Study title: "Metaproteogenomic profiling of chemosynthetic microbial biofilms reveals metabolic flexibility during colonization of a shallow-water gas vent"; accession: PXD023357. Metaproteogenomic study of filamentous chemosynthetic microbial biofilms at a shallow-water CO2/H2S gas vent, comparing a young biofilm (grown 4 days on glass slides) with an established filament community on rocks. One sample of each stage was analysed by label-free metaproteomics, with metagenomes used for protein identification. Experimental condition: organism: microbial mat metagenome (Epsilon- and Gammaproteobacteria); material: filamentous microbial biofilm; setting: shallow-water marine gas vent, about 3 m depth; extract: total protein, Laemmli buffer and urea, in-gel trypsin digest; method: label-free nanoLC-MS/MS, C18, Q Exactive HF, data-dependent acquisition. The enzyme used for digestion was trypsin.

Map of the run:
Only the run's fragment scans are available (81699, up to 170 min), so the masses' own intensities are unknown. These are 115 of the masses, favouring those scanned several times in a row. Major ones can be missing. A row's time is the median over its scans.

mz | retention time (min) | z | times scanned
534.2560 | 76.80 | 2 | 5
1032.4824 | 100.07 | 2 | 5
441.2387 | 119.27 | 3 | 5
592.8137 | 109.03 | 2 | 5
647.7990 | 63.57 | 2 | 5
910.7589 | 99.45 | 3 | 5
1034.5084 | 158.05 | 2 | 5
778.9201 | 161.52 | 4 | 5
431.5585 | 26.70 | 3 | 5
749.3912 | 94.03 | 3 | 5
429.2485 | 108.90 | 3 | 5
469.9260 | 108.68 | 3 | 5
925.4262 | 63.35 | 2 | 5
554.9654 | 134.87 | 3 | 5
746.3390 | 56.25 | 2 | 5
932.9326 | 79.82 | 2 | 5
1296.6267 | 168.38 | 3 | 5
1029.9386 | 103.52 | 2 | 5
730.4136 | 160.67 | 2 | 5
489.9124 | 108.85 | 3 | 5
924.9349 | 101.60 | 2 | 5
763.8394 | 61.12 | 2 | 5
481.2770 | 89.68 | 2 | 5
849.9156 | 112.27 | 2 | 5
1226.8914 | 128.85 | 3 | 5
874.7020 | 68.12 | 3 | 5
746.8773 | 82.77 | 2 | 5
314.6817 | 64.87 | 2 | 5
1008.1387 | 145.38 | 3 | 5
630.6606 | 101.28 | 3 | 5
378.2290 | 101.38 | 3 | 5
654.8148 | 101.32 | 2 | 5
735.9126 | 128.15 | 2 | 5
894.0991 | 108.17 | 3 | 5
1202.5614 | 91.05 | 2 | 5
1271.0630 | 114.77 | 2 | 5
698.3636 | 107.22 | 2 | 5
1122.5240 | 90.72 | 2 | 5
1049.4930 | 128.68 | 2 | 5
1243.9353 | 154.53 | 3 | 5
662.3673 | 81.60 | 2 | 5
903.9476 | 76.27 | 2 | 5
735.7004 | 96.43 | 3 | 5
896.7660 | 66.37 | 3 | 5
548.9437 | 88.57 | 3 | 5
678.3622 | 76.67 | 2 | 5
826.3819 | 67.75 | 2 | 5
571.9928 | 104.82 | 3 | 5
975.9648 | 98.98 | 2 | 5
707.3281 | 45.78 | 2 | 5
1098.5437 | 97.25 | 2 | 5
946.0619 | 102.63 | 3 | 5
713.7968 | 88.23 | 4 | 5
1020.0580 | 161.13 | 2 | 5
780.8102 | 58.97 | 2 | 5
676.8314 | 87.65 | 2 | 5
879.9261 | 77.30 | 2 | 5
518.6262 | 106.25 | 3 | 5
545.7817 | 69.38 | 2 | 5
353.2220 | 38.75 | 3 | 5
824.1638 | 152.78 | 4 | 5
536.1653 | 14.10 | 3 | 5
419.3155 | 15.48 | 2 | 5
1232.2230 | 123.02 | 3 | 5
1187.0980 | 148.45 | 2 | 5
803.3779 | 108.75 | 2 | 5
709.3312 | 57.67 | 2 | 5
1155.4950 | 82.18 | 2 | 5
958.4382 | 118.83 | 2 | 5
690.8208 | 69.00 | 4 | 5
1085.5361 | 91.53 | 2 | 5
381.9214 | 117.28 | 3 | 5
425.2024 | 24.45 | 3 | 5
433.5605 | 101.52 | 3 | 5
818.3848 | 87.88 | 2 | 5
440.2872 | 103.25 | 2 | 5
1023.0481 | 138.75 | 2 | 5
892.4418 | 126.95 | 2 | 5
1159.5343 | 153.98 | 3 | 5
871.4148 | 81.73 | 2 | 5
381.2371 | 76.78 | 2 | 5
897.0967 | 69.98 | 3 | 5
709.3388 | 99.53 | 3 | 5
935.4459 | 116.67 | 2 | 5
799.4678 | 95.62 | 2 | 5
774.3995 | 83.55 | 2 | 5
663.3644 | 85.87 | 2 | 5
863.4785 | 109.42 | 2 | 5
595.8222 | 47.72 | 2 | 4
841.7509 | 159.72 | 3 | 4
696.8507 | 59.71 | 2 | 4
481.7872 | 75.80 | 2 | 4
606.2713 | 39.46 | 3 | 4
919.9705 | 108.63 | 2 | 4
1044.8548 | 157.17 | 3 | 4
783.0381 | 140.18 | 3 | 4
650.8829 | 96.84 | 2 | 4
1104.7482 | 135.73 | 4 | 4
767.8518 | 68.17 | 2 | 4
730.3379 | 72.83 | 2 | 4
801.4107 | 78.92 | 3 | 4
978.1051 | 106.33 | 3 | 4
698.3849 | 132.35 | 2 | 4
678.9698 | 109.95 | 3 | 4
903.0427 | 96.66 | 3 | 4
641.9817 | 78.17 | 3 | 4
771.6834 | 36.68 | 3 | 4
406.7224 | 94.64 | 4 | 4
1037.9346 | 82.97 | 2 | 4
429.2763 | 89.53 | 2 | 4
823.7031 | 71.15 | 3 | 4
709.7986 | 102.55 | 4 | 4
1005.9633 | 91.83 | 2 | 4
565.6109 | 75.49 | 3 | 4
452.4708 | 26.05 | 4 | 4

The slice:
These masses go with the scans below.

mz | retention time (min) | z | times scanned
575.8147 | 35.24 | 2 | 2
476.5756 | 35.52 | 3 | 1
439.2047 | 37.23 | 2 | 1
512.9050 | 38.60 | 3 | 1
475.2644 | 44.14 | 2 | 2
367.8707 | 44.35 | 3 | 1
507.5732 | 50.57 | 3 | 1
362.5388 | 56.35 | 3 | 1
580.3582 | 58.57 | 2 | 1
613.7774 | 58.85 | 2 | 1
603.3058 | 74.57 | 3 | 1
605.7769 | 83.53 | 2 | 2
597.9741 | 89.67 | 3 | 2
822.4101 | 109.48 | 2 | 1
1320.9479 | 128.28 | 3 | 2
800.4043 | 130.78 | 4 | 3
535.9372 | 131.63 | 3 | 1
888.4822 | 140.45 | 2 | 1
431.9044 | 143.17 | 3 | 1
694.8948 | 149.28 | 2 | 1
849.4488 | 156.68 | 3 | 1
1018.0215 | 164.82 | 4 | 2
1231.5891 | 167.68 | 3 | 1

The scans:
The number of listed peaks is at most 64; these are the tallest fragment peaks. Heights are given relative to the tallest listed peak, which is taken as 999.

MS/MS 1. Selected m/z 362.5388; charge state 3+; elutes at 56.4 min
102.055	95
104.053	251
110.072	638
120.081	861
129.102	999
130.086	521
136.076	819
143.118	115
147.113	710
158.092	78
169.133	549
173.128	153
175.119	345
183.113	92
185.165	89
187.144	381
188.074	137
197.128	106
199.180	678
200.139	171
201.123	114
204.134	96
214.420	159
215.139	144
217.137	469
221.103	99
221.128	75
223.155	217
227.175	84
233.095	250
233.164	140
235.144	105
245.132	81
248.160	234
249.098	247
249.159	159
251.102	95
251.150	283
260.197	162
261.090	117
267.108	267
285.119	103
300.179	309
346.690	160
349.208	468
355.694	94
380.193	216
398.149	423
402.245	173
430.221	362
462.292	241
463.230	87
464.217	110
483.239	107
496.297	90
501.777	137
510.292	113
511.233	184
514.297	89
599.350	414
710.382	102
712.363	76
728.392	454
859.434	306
Top candidate: IIMEHITTK
Confidence in the match: firm
Interpreted peaks:
immonium E 102.055
immonium M 104.053
immonium H 110.072
y1-H2O+ 129.102
y1-NH3+ 130.086
y1+ 147.113
a2+ 199.180
b2+ 227.175
y2+ 248.160
y5++ 300.179
y3+ 349.208
y6-H2O++ 355.694
internal-EHI 380.193
internal-MEH 398.149
y7++ 430.221
y4+ 462.292
internal-IMEH 511.233
y5+ 599.350
y6-H2O+ 710.382
y6+ 728.392
y7+ 859.434

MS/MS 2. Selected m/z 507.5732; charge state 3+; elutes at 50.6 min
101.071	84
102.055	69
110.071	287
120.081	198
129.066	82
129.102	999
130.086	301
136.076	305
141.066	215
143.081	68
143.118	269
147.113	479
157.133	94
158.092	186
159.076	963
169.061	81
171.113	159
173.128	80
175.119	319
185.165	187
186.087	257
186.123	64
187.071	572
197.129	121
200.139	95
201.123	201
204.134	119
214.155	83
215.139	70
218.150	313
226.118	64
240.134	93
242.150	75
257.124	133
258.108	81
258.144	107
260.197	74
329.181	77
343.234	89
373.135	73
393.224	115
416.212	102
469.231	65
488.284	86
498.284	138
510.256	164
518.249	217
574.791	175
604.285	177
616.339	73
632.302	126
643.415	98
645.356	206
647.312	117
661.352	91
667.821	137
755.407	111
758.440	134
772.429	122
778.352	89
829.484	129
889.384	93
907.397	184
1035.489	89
Top candidate: DAADIKEMHYEAK
Confidence in the match: firm
Interpreted peaks:
immonium E 102.055
immonium H 110.071
y1-H2O+ 129.102
y1-NH3+ 130.086
immonium Y 136.076
internal-AA 143.081
y1+ 147.113
a2+ 159.076
b2-H2O+ 169.061
b2+ 187.071
y2-H2O+ 200.139
y2-NH3+ 201.123
y2+ 218.150
internal-KE-H2O 240.134
b3+ 258.108
internal-KE 258.144
y3-H2O+ 329.181
b4+ 373.135
y12+++ 469.231
y4+ 510.256
y8++ 518.249
y9++ 574.791
y10++ 632.302
y5+ 647.312
y11++ 667.821
y6+ 778.352
y7-H2O+ 889.384
y7+ 907.397
y8+ 1035.489

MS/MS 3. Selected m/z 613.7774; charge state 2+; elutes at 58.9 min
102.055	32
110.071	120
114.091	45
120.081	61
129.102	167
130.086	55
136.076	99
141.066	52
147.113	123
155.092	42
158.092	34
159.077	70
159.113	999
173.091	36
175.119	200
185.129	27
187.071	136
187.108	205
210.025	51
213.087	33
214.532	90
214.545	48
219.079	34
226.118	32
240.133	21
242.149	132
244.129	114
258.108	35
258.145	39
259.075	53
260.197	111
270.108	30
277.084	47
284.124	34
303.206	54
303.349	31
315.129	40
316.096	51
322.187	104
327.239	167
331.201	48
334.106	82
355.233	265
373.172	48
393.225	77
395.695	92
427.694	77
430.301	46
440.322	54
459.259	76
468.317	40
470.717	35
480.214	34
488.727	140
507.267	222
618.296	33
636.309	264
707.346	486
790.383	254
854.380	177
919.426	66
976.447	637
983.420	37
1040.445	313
Top candidate: SVGEM(+15.99)AENAFR
Confidence in the match: firm
Interpreted peaks:
immonium E 102.055
immonium F 120.081
y1-NH3+ 158.092
internal-GE-CO 159.077
a2+ 159.113
y1+ 175.119
internal-GE 187.071
b2+ 187.108
internal-M(+15.99)A 219.079
b3-H2O+ 226.118
b3+ 244.129
internal-EM(+15.99)-H2O 259.075
internal-EM(+15.99) 277.084
internal-AEN 315.129
internal-GEM(+15.99)-H2O 316.096
y2+ 322.187
internal-GEM(+15.99) 334.106
b4+ 373.172
y3+ 393.225
y7-CH4SO++ 395.695
y7++ 427.694
y4+ 507.267
y5-H2O+ 618.296
y5+ 636.309
y6+ 707.346
y7-CH4SO+ 790.383
y7+ 854.380
y8-CH4SO+ 919.426
y9-CH4SO+ 976.447
y8+ 983.420
y9+ 1040.445

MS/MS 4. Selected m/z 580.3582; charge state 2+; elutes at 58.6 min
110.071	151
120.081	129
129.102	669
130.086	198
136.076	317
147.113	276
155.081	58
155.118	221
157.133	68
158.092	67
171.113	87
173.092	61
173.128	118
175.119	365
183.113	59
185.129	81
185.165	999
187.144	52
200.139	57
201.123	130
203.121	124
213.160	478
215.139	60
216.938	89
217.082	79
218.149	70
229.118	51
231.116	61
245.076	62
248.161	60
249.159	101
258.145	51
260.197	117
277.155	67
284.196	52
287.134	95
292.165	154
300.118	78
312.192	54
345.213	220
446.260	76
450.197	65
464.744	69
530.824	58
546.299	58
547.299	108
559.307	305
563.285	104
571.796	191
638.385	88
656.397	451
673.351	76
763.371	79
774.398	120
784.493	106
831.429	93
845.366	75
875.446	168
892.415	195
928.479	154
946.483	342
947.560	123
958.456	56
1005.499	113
Top candidate: VLYKPITPTK
Confidence in the match: tentative
Close rivals: VLYKPLTPTK (tentative)
Leucine and isoleucine cannot be told apart here.
Interpreted peaks, assuming the first:
y1-H2O+ 129.102
y1-NH3+ 130.086
immonium Y 136.076
y1+ 147.113
a2+ 185.165
b2+ 213.160
y2+ 248.161
internal-PIT 312.192
y3+ 345.213
y4+ 446.260
y9++ 530.824
y6-H2O+ 638.385
y6+ 656.397
y7+ 784.493
y8+ 947.560

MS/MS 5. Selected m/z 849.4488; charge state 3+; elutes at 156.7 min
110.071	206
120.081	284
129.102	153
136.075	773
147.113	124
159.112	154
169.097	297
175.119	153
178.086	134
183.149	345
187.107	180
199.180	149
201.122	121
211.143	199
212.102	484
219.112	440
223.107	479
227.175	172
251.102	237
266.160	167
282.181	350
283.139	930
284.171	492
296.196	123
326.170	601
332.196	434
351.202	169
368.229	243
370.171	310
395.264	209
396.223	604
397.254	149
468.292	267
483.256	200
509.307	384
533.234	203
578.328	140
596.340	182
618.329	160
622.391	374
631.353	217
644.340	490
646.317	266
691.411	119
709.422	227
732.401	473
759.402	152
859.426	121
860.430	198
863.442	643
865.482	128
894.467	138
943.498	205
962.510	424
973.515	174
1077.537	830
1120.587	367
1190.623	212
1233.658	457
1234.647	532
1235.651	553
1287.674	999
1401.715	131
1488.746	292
Top candidate: YSPNAIIISVSNPLDVMTYAIHK
Confidence in the match: firm
Interpreted peaks:
immonium H 110.071
y1-H2O+ 129.102
immonium Y 136.075
y1+ 147.113
internal-SV-CO 159.112
internal-SV-H2O 169.097
internal-PL-CO 183.149
internal-SV 187.107
internal-II-CO 199.180
internal-IS 201.122
internal-PL 211.143
internal-PN 212.102
a2+ 223.107
internal-II 227.175
b2+ 251.102
y2-H2O+ 266.160
internal-PNA 283.139
y2+ 284.171
internal-PLD 326.170
internal-SPNA 370.171
internal-PNAI 396.223
y3+ 397.254
y4+ 468.292
internal-PNAII 509.307
b5+ 533.234
internal-PNAIII 622.391
y5+ 631.353
y11++ 644.340
b6+ 646.317
y6+ 732.401
b7+ 759.402
y7+ 863.442
y16++ 894.467
y8+ 962.510
y9+ 1077.537
y10+ 1190.623
y11+ 1287.674
y12+ 1401.715
y13+ 1488.746

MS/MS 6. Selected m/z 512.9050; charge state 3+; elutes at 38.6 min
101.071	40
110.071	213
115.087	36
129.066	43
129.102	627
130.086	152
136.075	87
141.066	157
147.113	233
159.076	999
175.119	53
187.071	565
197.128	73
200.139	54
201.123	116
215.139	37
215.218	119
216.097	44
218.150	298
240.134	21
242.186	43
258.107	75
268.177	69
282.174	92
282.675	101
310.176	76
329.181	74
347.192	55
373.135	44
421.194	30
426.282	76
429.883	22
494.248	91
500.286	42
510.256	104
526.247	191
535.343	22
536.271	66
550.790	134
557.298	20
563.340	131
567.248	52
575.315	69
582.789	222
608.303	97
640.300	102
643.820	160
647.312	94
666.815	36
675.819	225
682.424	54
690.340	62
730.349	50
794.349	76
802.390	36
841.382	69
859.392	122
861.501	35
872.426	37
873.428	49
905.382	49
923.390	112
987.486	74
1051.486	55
Relative to scan 2, this peptide measures about 16.00 Da heavier. Recurring here: that scan's b2+, b3+, b4+, y1+, y2+, y4+ and y5+. Shifted by that mass, divided by the ion's charge: scan 2's y6+ to 794.349, y7+ to 923.390, y8+ to 1051.486, y8++ to 526.247, y9++ to 582.789.
Top candidate: DAADIKEM(+15.99)HYEAK
Confidence in the match: firm
Interpreted peaks:
immonium H 110.071
y1-H2O+ 129.102
y1-NH3+ 130.086
immonium Y 136.075
y1+ 147.113
a2+ 159.076
b2+ 187.071
y2-H2O+ 200.139
y2-NH3+ 201.123
y2+ 218.150
internal-IK 242.186
b3+ 258.107
y3-H2O+ 329.181
y3+ 347.192
b4+ 373.135
y8-CH4SO++ 494.248
y4+ 510.256
y8++ 526.247
y9-CH4SO++ 550.790
y9++ 582.789
y10-CH4SO++ 608.303
y10++ 640.300
y11-CH4SO++ 643.820
y5+ 647.312
y11-H2O++ 666.815
y11++ 675.819
y6-CH4SO+ 730.349
y6+ 794.349
y7-CH4SO+ 859.392
y7-H2O+ 905.382
y7+ 923.390
y8-CH4SO+ 987.486
y8+ 1051.486

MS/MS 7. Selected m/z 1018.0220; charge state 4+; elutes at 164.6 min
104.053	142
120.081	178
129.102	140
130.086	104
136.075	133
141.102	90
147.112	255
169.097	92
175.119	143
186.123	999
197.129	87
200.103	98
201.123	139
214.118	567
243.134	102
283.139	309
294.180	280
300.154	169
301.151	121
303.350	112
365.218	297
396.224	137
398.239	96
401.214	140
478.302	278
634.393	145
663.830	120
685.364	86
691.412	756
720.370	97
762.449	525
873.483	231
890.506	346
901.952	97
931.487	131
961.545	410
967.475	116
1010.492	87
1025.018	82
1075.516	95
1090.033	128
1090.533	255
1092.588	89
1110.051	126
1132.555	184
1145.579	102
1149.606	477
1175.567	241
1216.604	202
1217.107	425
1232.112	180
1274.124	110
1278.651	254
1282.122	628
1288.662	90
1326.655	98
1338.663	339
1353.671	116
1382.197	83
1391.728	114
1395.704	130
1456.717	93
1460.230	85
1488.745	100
Top candidate: NVSISEPIFQGHFPDHPIYPGVMIIEGMAQAGGVLAFK picked at isotope +2
Confidence in the match: firm
Interpreted peaks:
immonium M 104.053
immonium F 120.081
y1-H2O+ 129.102
y1-NH3+ 130.086
immonium Y 136.075
y1+ 147.112
a2+ 186.123
internal-AQ 200.103
internal-SI 201.123
b2+ 214.118
internal-IE 243.134
b3-H2O+ 283.139
y2+ 294.180
internal-IEG 300.154
b3+ 301.151
y3+ 365.218
b4-H2O+ 396.224
y4+ 478.302
y6+ 634.393
y7+ 691.412
y8+ 762.449
y9-NH3+ 873.483
y9+ 890.506
y10+ 961.545
b19++ 1090.033
b19++ iso1 1090.533
y11+ 1092.588
y12+ 1149.606
b22++ 1216.604
b22++ iso1 1217.107
y13+ 1278.651
b23++ 1282.122
b24++ 1338.663
y14+ 1391.728
b13+ 1456.717

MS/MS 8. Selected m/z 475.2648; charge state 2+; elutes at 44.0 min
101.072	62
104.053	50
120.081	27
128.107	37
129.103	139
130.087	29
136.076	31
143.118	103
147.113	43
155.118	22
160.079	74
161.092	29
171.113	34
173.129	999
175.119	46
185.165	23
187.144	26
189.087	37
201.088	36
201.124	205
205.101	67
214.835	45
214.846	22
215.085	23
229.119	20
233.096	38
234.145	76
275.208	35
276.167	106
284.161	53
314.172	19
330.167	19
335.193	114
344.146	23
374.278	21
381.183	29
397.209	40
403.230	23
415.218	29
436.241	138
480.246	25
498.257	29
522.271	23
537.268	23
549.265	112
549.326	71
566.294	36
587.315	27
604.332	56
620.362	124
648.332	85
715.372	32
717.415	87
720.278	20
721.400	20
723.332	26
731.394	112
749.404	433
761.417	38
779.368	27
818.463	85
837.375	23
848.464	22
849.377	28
Top candidate: TVEALTTSK
Confidence in the match: firm
Interpreted peaks:
y1-H2O+ 129.103
y1-NH3+ 130.087
y1+ 147.113
internal-TS-CO 161.092
a2+ 173.129
internal-TS 189.087
internal-EA 201.088
b2+ 201.124
internal-VE 229.119
y2+ 234.145
internal-EAL 314.172
b3+ 330.167
y3+ 335.193
internal-EALT 415.218
y4+ 436.241
y5+ 549.326
y6+ 620.362
y7-H2O+ 731.394
y7+ 749.404

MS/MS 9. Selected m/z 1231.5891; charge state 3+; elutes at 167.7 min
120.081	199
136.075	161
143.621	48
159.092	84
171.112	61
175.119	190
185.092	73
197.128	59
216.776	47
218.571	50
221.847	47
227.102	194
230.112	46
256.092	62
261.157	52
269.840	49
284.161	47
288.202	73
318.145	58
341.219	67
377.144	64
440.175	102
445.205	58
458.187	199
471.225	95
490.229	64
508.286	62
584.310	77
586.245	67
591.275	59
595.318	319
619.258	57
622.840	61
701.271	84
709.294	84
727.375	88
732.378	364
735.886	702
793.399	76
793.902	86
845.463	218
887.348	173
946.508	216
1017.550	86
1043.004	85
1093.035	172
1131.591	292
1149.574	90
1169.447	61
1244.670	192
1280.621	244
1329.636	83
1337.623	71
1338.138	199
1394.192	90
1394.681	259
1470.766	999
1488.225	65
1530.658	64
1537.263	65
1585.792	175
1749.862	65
Top candidate: no peptide assigned

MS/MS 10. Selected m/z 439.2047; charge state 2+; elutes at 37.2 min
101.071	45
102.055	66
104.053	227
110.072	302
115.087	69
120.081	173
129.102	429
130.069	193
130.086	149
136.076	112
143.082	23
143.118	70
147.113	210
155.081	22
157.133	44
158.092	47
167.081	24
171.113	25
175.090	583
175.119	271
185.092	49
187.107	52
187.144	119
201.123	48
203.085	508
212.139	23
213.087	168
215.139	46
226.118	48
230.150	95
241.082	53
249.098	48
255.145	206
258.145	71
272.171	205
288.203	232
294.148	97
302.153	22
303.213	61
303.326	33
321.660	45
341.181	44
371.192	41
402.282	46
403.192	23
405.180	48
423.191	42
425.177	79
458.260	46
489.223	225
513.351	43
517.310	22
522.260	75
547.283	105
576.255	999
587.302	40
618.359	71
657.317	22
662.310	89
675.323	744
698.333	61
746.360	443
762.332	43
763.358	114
Top candidate: MAVSGC(+57.02)PR
Confidence in the match: firm
Interpreted peaks:
immonium M 104.053
internal-AV-CO 143.118
y1-NH3+ 158.092
internal-AV 171.113
a2+ 175.090
y1+ 175.119
internal-VS 187.107
b2+ 203.085
y2-NH3+ 255.145
internal-AVS 258.145
y2+ 272.171
b3+ 302.153
y4+ 489.223
y5+ 576.255
y6-H2O+ 657.317
y6+ 675.323
y7+ 746.360

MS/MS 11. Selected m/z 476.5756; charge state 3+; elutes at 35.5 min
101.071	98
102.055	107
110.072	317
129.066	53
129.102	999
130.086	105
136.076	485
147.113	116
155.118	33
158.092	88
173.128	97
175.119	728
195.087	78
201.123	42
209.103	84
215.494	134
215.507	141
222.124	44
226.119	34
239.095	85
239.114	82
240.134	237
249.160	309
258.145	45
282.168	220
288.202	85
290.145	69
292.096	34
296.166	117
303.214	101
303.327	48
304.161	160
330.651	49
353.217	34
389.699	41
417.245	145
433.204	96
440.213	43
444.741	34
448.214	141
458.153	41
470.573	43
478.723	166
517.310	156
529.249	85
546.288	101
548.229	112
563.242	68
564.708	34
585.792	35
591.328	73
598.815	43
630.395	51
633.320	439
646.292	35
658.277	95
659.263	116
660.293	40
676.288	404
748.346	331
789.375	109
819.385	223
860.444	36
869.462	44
Top candidate: EKLTHAN(+0.98)SEIER
Confidence in the match: firm
Interpreted peaks:
a1+ 102.055
immonium H 110.072
y1-NH3+ 158.092
y1+ 175.119
internal-HA 209.103
internal-TH 239.114
b2-H2O+ 240.134
b2+ 258.145
b5-H2O++ 296.166
y2+ 304.161
b3-H2O+ 353.217
y3+ 417.245
b8-NH3++ 433.204
prec-H2O+++ 470.573
y8++ 478.723
y9++ 529.249
y4+ 546.288
y10++ 585.792
b5-H2O+ 591.328
y5+ 633.320
y6+ 748.346
y7+ 819.385

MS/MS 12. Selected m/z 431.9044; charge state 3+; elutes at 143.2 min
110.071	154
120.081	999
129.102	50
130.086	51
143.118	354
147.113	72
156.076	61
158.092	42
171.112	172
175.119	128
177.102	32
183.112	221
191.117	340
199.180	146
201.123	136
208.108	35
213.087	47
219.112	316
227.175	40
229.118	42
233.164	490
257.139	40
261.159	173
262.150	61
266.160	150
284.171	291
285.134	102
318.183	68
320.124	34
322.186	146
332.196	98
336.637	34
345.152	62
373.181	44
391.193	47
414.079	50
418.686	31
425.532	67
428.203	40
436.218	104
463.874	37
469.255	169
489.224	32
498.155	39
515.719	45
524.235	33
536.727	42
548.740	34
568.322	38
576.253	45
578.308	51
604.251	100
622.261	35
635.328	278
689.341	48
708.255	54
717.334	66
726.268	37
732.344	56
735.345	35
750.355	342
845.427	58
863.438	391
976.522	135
Top candidate: VAFLLDGFFHK
Confidence in the match: firm
Interpreted peaks:
immonium H 110.071
immonium F 120.081
y1-H2O+ 129.102
y1-NH3+ 130.086
a2+ 143.118
y1+ 147.113
b2+ 171.112
internal-AF-CO 191.117
internal-LL-CO 199.180
internal-LD-CO 201.123
internal-AF 219.112
internal-LL 227.175
internal-LD 229.118
internal-FL-CO 233.164
internal-FH-CO 257.139
internal-FL 261.159
y2-H2O+ 266.160
y2+ 284.171
internal-FH 285.134
b3+ 318.183
internal-DGF 320.124
internal-AFL 332.196
internal-GFFH 489.224
y4+ 578.308
y5+ 635.328
y6-H2O+ 732.344
y6+ 750.355
y7-H2O+ 845.427
y7+ 863.438
y8+ 976.522

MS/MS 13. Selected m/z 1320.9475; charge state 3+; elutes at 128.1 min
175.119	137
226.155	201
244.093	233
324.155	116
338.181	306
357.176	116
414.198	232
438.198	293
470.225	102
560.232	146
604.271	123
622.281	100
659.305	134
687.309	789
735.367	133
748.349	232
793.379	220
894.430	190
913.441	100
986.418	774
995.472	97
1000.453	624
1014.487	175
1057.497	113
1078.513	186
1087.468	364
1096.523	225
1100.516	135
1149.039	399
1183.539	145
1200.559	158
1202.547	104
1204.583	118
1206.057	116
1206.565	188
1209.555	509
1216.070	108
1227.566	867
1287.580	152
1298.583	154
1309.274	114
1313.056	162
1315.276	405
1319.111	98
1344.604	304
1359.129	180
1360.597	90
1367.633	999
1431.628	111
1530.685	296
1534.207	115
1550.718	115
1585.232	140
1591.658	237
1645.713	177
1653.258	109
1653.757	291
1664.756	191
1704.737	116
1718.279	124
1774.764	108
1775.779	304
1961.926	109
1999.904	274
Top candidate: NELGIEHTTTMPPENPSLPKEDWGSLTPSDYGEYR
Confidence in the match: firm
Interpreted peaks:
y1+ 175.119
internal-PK 226.155
b2+ 244.093
internal-PPE 324.155
y2+ 338.181
b3+ 357.176
b4+ 414.198
internal-PPEN 438.198
internal-PKED 470.225
internal-PPENPS 622.281
y5+ 687.309
b7+ 793.379
b8+ 894.430
y8+ 986.418
b9+ 995.472
y17++ 1000.453
b10-H2O+ 1078.513
y9+ 1087.468
b10+ 1096.523
y19++ 1100.516
y20++ 1149.039
y10+ 1200.559
y21++ 1206.057
y21++ iso1 1206.565
b11-H2O+ 1209.555
b22++ 1216.070
b11+ 1227.566
y11+ 1287.580
prec-NH3+++ 1315.276
y23++ 1319.111
y12+ 1344.604
y24-NH3++ 1359.129
y24++ 1367.633
y13+ 1530.685
y27++ 1534.207
b14+ 1550.718
y14+ 1645.713
y29++ 1653.258
y29++ iso1 1653.757
b15+ 1664.756
y15+ 1774.764
b18+ 1961.926
y17+ 1999.904

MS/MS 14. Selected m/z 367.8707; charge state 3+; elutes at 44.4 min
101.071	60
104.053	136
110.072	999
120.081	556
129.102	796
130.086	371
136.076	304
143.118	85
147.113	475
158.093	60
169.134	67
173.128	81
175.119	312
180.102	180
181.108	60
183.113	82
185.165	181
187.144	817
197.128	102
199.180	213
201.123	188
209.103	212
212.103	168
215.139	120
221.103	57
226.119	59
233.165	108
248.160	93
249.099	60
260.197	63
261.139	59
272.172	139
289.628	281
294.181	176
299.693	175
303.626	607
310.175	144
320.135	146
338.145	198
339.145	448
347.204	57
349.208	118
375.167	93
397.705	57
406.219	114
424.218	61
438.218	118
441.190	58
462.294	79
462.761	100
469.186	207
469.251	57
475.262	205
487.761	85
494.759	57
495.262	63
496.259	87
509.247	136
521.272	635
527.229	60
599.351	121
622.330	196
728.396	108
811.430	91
Against scan 1, this peptide measures about 16.00 Da heavier. Shared peaks include that scan's y1+, y2+, y3+, y4+, y5+ and y6+. Moved by the same mass, divided by the ion's charge: scan 1's y7++ to 438.218.
Top candidate: IIM(+15.99)EHITTK
Confidence in the match: firm
Interpreted peaks:
immonium M 104.053
immonium H 110.072
y1-H2O+ 129.102
y1-NH3+ 130.086
y1+ 147.113
a2+ 199.180
y2+ 248.160
y3+ 349.208
y7-CH4SO++ 406.219
y7++ 438.218
y4+ 462.294
y8-CH4SO++ 462.761
y8++ 494.759
y8++ iso1 495.262
internal-IM(+15.99)EH 527.229
y5+ 599.351
y6+ 728.396
y7-CH4SO+ 811.430

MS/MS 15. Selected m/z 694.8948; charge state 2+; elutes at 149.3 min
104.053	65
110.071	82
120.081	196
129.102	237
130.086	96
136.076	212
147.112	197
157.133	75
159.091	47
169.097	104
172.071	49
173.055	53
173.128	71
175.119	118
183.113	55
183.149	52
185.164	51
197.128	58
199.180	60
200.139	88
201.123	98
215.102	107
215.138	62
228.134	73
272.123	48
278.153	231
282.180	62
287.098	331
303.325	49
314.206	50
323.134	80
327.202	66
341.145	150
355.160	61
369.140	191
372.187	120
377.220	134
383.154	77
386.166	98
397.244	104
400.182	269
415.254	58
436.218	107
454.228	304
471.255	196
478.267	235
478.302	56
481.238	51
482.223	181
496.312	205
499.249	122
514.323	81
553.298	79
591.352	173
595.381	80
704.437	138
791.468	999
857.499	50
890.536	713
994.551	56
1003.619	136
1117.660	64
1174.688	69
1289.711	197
Top candidate: VN(+0.98)GNLVALLTVM(+15.99)K
Confidence in the match: firm
Interpreted peaks:
immonium M 104.053
y1-H2O+ 129.102
y1-NH3+ 130.086
y1+ 147.112
b2+ 215.102
b3+ 272.123
internal-N(+0.98)GN 287.098
internal-LTV 314.206
internal-NLV 327.202
b4-NH3+ 369.140
b4+ 386.166
internal-N(+0.98)GNL 400.182
a5+ 471.255
b5-H2O+ 481.238
b5-NH3+ 482.223
b5+ 499.249
y7+ 791.468
y8+ 890.536
y9+ 1003.619
y10+ 1117.660
y11+ 1174.688
y12+ 1289.711

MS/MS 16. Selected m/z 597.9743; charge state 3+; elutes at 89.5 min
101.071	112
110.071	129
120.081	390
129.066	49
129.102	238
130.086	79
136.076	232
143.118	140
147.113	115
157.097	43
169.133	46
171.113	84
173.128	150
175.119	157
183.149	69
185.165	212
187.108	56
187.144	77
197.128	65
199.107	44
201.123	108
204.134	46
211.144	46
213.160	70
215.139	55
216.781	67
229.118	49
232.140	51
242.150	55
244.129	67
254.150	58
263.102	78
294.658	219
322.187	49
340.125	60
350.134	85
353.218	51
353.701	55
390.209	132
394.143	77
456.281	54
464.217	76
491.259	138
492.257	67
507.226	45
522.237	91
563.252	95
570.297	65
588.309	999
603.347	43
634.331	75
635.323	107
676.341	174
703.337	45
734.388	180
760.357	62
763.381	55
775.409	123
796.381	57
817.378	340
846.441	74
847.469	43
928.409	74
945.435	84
Top candidate: VIKDFMIQGGDPTGTGR
Confidence in the match: firm
Interpreted peaks:
immonium Q 101.071
immonium F 120.081
internal-PT-CO 171.113
y1+ 175.119
a2+ 185.165
internal-PT 199.107
b2+ 213.160
y2+ 232.140
internal-IQ 242.150
internal-KD 244.129
internal-DF 263.102
y6++ 294.658
y4+ 390.209
internal-DFM 394.143
b4+ 456.281
y10-H2O++ 464.217
y5+ 491.259
internal-DFMI 507.226
internal-KDFM 522.237
y6-H2O+ 570.297
y6+ 588.309
b5+ 603.347
y7+ 703.337
b6+ 734.388
y8+ 760.357
y9+ 817.378
b7+ 847.469
y10-NH3+ 928.409
y10+ 945.435

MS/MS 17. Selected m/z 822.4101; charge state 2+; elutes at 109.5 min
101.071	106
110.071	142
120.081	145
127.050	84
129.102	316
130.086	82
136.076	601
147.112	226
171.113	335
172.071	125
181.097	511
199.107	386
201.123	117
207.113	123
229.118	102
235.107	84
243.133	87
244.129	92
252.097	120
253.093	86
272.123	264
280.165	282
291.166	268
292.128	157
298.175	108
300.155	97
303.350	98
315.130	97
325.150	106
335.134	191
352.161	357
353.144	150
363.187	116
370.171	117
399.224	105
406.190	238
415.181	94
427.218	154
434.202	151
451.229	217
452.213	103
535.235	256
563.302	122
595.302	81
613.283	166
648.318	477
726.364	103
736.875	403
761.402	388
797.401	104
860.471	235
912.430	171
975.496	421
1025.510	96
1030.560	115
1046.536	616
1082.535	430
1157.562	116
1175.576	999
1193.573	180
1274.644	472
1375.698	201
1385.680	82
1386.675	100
Top candidate: no confident match

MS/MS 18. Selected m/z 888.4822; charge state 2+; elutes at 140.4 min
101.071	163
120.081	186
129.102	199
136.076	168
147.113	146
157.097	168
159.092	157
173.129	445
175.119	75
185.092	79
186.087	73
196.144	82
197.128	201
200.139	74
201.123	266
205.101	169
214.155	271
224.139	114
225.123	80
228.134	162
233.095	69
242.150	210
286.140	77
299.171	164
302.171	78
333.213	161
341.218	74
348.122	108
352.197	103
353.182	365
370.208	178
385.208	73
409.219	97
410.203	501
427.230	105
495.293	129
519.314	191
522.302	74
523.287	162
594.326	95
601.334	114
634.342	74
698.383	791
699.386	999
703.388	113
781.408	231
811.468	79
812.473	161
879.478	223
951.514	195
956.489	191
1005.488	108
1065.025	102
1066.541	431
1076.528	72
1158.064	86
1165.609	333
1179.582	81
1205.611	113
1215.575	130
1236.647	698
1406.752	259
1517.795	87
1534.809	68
Top candidate: QLQGIAVDAVFDSVSVK
Confidence in the match: firm
Interpreted peaks:
a1+ 101.071
immonium F 120.081
y1-H2O+ 129.102
y1+ 147.113
internal-QG 186.087
a2+ 214.155
b2-H2O+ 224.139
b2-NH3+ 225.123
b2+ 242.150
internal-AVD 286.140
internal-LQG 299.171
y3+ 333.213
internal-GIAV 341.218
b3-H2O+ 352.197
b3-NH3+ 353.182
b3+ 370.208
internal-VDAV 385.208
b4-H2O+ 409.219
b4-NH3+ 410.203
b4+ 427.230
y5+ 519.314
b5-H2O+ 522.302
b5-NH3+ 523.287
b6-NH3+ 594.326
y6+ 634.342
y7+ 781.408
prec-H2O++ 879.478
y9+ 951.514
y10+ 1066.541
y11+ 1165.609
y12+ 1236.647
y14+ 1406.752
y15-NH3+ 1517.795
y15+ 1534.809
Likely also present: TMDWSEPRPEWGLAGNMGVFAGPR [z=3] - y1+ 175.119, b2+ 233.095, b3+ 348.122, y7+ 703.388, y10+ 1005.488, y11+ 1076.528

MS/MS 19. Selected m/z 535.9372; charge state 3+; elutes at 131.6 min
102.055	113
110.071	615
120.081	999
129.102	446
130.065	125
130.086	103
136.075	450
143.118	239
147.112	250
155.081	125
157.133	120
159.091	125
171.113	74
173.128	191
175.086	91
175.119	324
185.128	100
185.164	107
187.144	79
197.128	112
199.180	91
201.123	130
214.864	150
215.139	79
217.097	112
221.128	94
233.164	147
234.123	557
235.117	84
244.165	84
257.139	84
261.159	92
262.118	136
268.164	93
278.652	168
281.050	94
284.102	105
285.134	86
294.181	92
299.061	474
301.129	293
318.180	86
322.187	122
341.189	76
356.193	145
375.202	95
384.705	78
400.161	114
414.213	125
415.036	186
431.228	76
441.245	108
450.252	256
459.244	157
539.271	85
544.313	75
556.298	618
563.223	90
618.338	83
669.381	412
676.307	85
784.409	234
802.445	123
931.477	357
Top candidate: NFIYHFDIPHFR
Confidence in the match: firm
Interpreted peaks:
immonium H 110.071
immonium F 120.081
immonium Y 136.075
y1+ 175.119
internal-FI-CO 233.164
a2+ 234.123
internal-PH 235.117
internal-HF-CO 257.139
internal-FI 261.159
b2+ 262.118
y4++ 278.652
internal-HF 285.134
internal-YH 301.129
y2+ 322.187
b3+ 375.202
internal-HFD 400.161
internal-IYH 414.213
y3+ 459.244
y4-NH3+ 539.271
y4+ 556.298
internal-YHFD 563.223
y5+ 669.381
y6+ 784.409
y7+ 931.477

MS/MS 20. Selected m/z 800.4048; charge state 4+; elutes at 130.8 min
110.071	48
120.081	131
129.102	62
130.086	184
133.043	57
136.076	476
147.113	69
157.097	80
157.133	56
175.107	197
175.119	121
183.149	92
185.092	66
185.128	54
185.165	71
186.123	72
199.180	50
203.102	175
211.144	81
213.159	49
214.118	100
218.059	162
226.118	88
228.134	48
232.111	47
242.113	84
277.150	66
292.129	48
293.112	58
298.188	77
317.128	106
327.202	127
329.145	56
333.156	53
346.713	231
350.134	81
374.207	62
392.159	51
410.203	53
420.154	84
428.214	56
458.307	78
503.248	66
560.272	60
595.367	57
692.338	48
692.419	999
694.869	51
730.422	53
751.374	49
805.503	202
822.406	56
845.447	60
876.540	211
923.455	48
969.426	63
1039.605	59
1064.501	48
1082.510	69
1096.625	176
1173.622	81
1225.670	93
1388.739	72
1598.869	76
Top candidate: unidentified

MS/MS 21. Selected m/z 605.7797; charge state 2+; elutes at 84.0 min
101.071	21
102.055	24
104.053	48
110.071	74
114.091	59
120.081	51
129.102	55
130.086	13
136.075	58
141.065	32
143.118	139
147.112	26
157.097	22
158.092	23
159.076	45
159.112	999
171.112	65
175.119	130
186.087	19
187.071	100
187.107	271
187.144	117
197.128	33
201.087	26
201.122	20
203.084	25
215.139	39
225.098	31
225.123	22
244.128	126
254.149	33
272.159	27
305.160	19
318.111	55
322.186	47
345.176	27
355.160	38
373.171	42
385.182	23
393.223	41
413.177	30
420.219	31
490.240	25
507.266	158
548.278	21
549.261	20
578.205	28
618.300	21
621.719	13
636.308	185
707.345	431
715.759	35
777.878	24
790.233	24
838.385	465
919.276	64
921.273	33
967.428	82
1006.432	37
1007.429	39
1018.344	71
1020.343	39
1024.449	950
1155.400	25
Against scan 3, this peptide measures about 16.00 Da lighter. Recurring here: scan 3's b3+, b4+, y1+, y2+, y3+, y4+, y5+ and y6+. Shifted by that mass: that scan's y7+ to 838.385, y8+ to 967.428, y9+ to 1024.449.
Top candidate: SVGEMAENAFR
Confidence in the match: firm
Interpreted peaks:
immonium E 102.055
immonium M 104.053
immonium F 120.081
internal-VG-CO 129.102
internal-VG 157.097
y1-NH3+ 158.092
internal-GE-CO 159.076
a2+ 159.112
y1+ 175.119
internal-NA 186.087
internal-GE 187.071
b2+ 187.107
internal-AE 201.087
internal-MA 203.084
b3+ 244.128
y2-NH3+ 305.160
internal-GEM 318.111
y2+ 322.186
a4+ 345.176
b4-H2O+ 355.160
b4+ 373.171
y3+ 393.223
y4-NH3+ 490.240
y4+ 507.266
y5-H2O+ 618.300
y5+ 636.308
y6+ 707.345
y7+ 838.385
y8+ 967.428
y9-H2O+ 1006.432
y9-NH3+ 1007.429
y9+ 1024.449

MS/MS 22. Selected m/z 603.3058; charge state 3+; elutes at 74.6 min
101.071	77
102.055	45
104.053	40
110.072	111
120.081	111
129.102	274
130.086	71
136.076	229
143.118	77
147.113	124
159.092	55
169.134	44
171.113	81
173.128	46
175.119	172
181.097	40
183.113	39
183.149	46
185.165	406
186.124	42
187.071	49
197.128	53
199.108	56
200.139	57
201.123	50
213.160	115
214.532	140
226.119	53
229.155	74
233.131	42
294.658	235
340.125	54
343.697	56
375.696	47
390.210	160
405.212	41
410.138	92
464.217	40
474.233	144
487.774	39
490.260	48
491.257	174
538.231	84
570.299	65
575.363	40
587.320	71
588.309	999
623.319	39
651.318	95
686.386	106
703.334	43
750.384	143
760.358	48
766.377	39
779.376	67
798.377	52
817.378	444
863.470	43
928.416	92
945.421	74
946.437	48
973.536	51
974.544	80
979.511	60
Compared with scan 16, this peptide measures about 15.99 Da heavier. The peaks in common include that scan's y1+, y4+, y5+, y6+, y6++, y7+, y8+ and y9+. Moved by the same mass: that scan's b6+ to 750.384, b7+ to 863.470.
Top candidate: VIKDFM(+15.99)IQGGDPTGTGR
Confidence in the match: firm
Interpreted peaks:
immonium Q 101.071
immonium M 104.053
immonium F 120.081
internal-PT-CO 171.113
y1+ 175.119
internal-PT-H2O 181.097
a2+ 185.165
internal-PT 199.108
b2+ 213.160
y6++ 294.658
b6++ 375.696
y4+ 390.210
internal-DFM(+15.99) 410.138
y10-H2O++ 464.217
y5-NH3+ 474.233
y5+ 491.257
internal-KDFM(+15.99) 538.231
y6-H2O+ 570.299
y6+ 588.309
b6-CH4SO+ 686.386
y7+ 703.334
b6+ 750.384
y8+ 760.358
y15-CH4SO++ 766.377
y15++ 798.377
y9+ 817.378
b7+ 863.470
y10-NH3+ 928.416

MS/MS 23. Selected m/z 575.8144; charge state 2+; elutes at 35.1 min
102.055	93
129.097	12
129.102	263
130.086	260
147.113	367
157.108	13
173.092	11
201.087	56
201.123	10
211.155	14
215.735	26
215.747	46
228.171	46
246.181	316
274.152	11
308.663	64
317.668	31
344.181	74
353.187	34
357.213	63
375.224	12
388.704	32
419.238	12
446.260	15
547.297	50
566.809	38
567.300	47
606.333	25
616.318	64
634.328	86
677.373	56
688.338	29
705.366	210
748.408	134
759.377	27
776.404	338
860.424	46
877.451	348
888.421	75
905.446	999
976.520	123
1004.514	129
Top candidate: RVYQSAAEVK
Confidence in the match: firm
Interpreted peaks:
immonium E 102.055
y1-H2O+ 129.102
y1-NH3+ 130.086
y1+ 147.113
internal-AE-CO 173.092
internal-AE 201.087
y2-H2O+ 228.171
y2+ 246.181
b5-H2O++ 308.663
b5++ 317.668
b6-H2O++ 344.181
b6++ 353.187
y3-H2O+ 357.213
y3+ 375.224
b7++ 388.704
b3+ 419.238
y4+ 446.260
b4+ 547.297
prec-H2O++ 566.809
prec-NH3++ 567.300
a5+ 606.333
b5-H2O+ 616.318
b5+ 634.328
a6+ 677.373
b6-NH3+ 688.338
b6+ 705.366
a7+ 748.408
b7-NH3+ 759.377
b7+ 776.404
a8+ 877.451
b8-NH3+ 888.421
b8+ 905.446
a9+ 976.520
b9+ 1004.514

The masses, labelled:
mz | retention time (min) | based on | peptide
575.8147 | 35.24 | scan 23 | RVYQSAAEVK
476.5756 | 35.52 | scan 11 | EKLTHAN(+0.98)SEIER
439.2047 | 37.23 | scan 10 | MAVSGC(+57.02)PR
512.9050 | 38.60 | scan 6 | DAADIKEM(+15.99)HYEAK
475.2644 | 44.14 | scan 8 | TVEALTTSK
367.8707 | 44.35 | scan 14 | IIM(+15.99)EHITTK
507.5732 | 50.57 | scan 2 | DAADIKEMHYEAK
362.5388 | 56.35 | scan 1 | IIMEHITTK
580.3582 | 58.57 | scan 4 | VLYKPITPTK (I or L uncertain)
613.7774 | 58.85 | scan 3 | SVGEM(+15.99)AENAFR
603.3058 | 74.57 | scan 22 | VIKDFM(+15.99)IQGGDPTGTGR
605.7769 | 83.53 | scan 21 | SVGEMAENAFR
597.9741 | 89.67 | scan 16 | VIKDFMIQGGDPTGTGR
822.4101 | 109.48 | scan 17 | unknown
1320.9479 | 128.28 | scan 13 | NELGIEHTTTMPPENPSLPKEDWGSLTPSDYGEYR
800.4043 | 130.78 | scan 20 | unknown
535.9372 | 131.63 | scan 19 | NFIYHFDIPHFR
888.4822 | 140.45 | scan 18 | QLQGIAVDAVFDSVSVK
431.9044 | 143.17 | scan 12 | VAFLLDGFFHK
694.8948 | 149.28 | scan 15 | VN(+0.98)GNLVALLTVM(+15.99)K
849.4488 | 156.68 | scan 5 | YSPNAIIISVSNPLDVMTYAIHK
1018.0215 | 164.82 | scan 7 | NVSISEPIFQGHFPDHPIYPGVMIIEGMAQAGGVLAFK picked at isotope +2
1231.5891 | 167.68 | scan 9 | unknown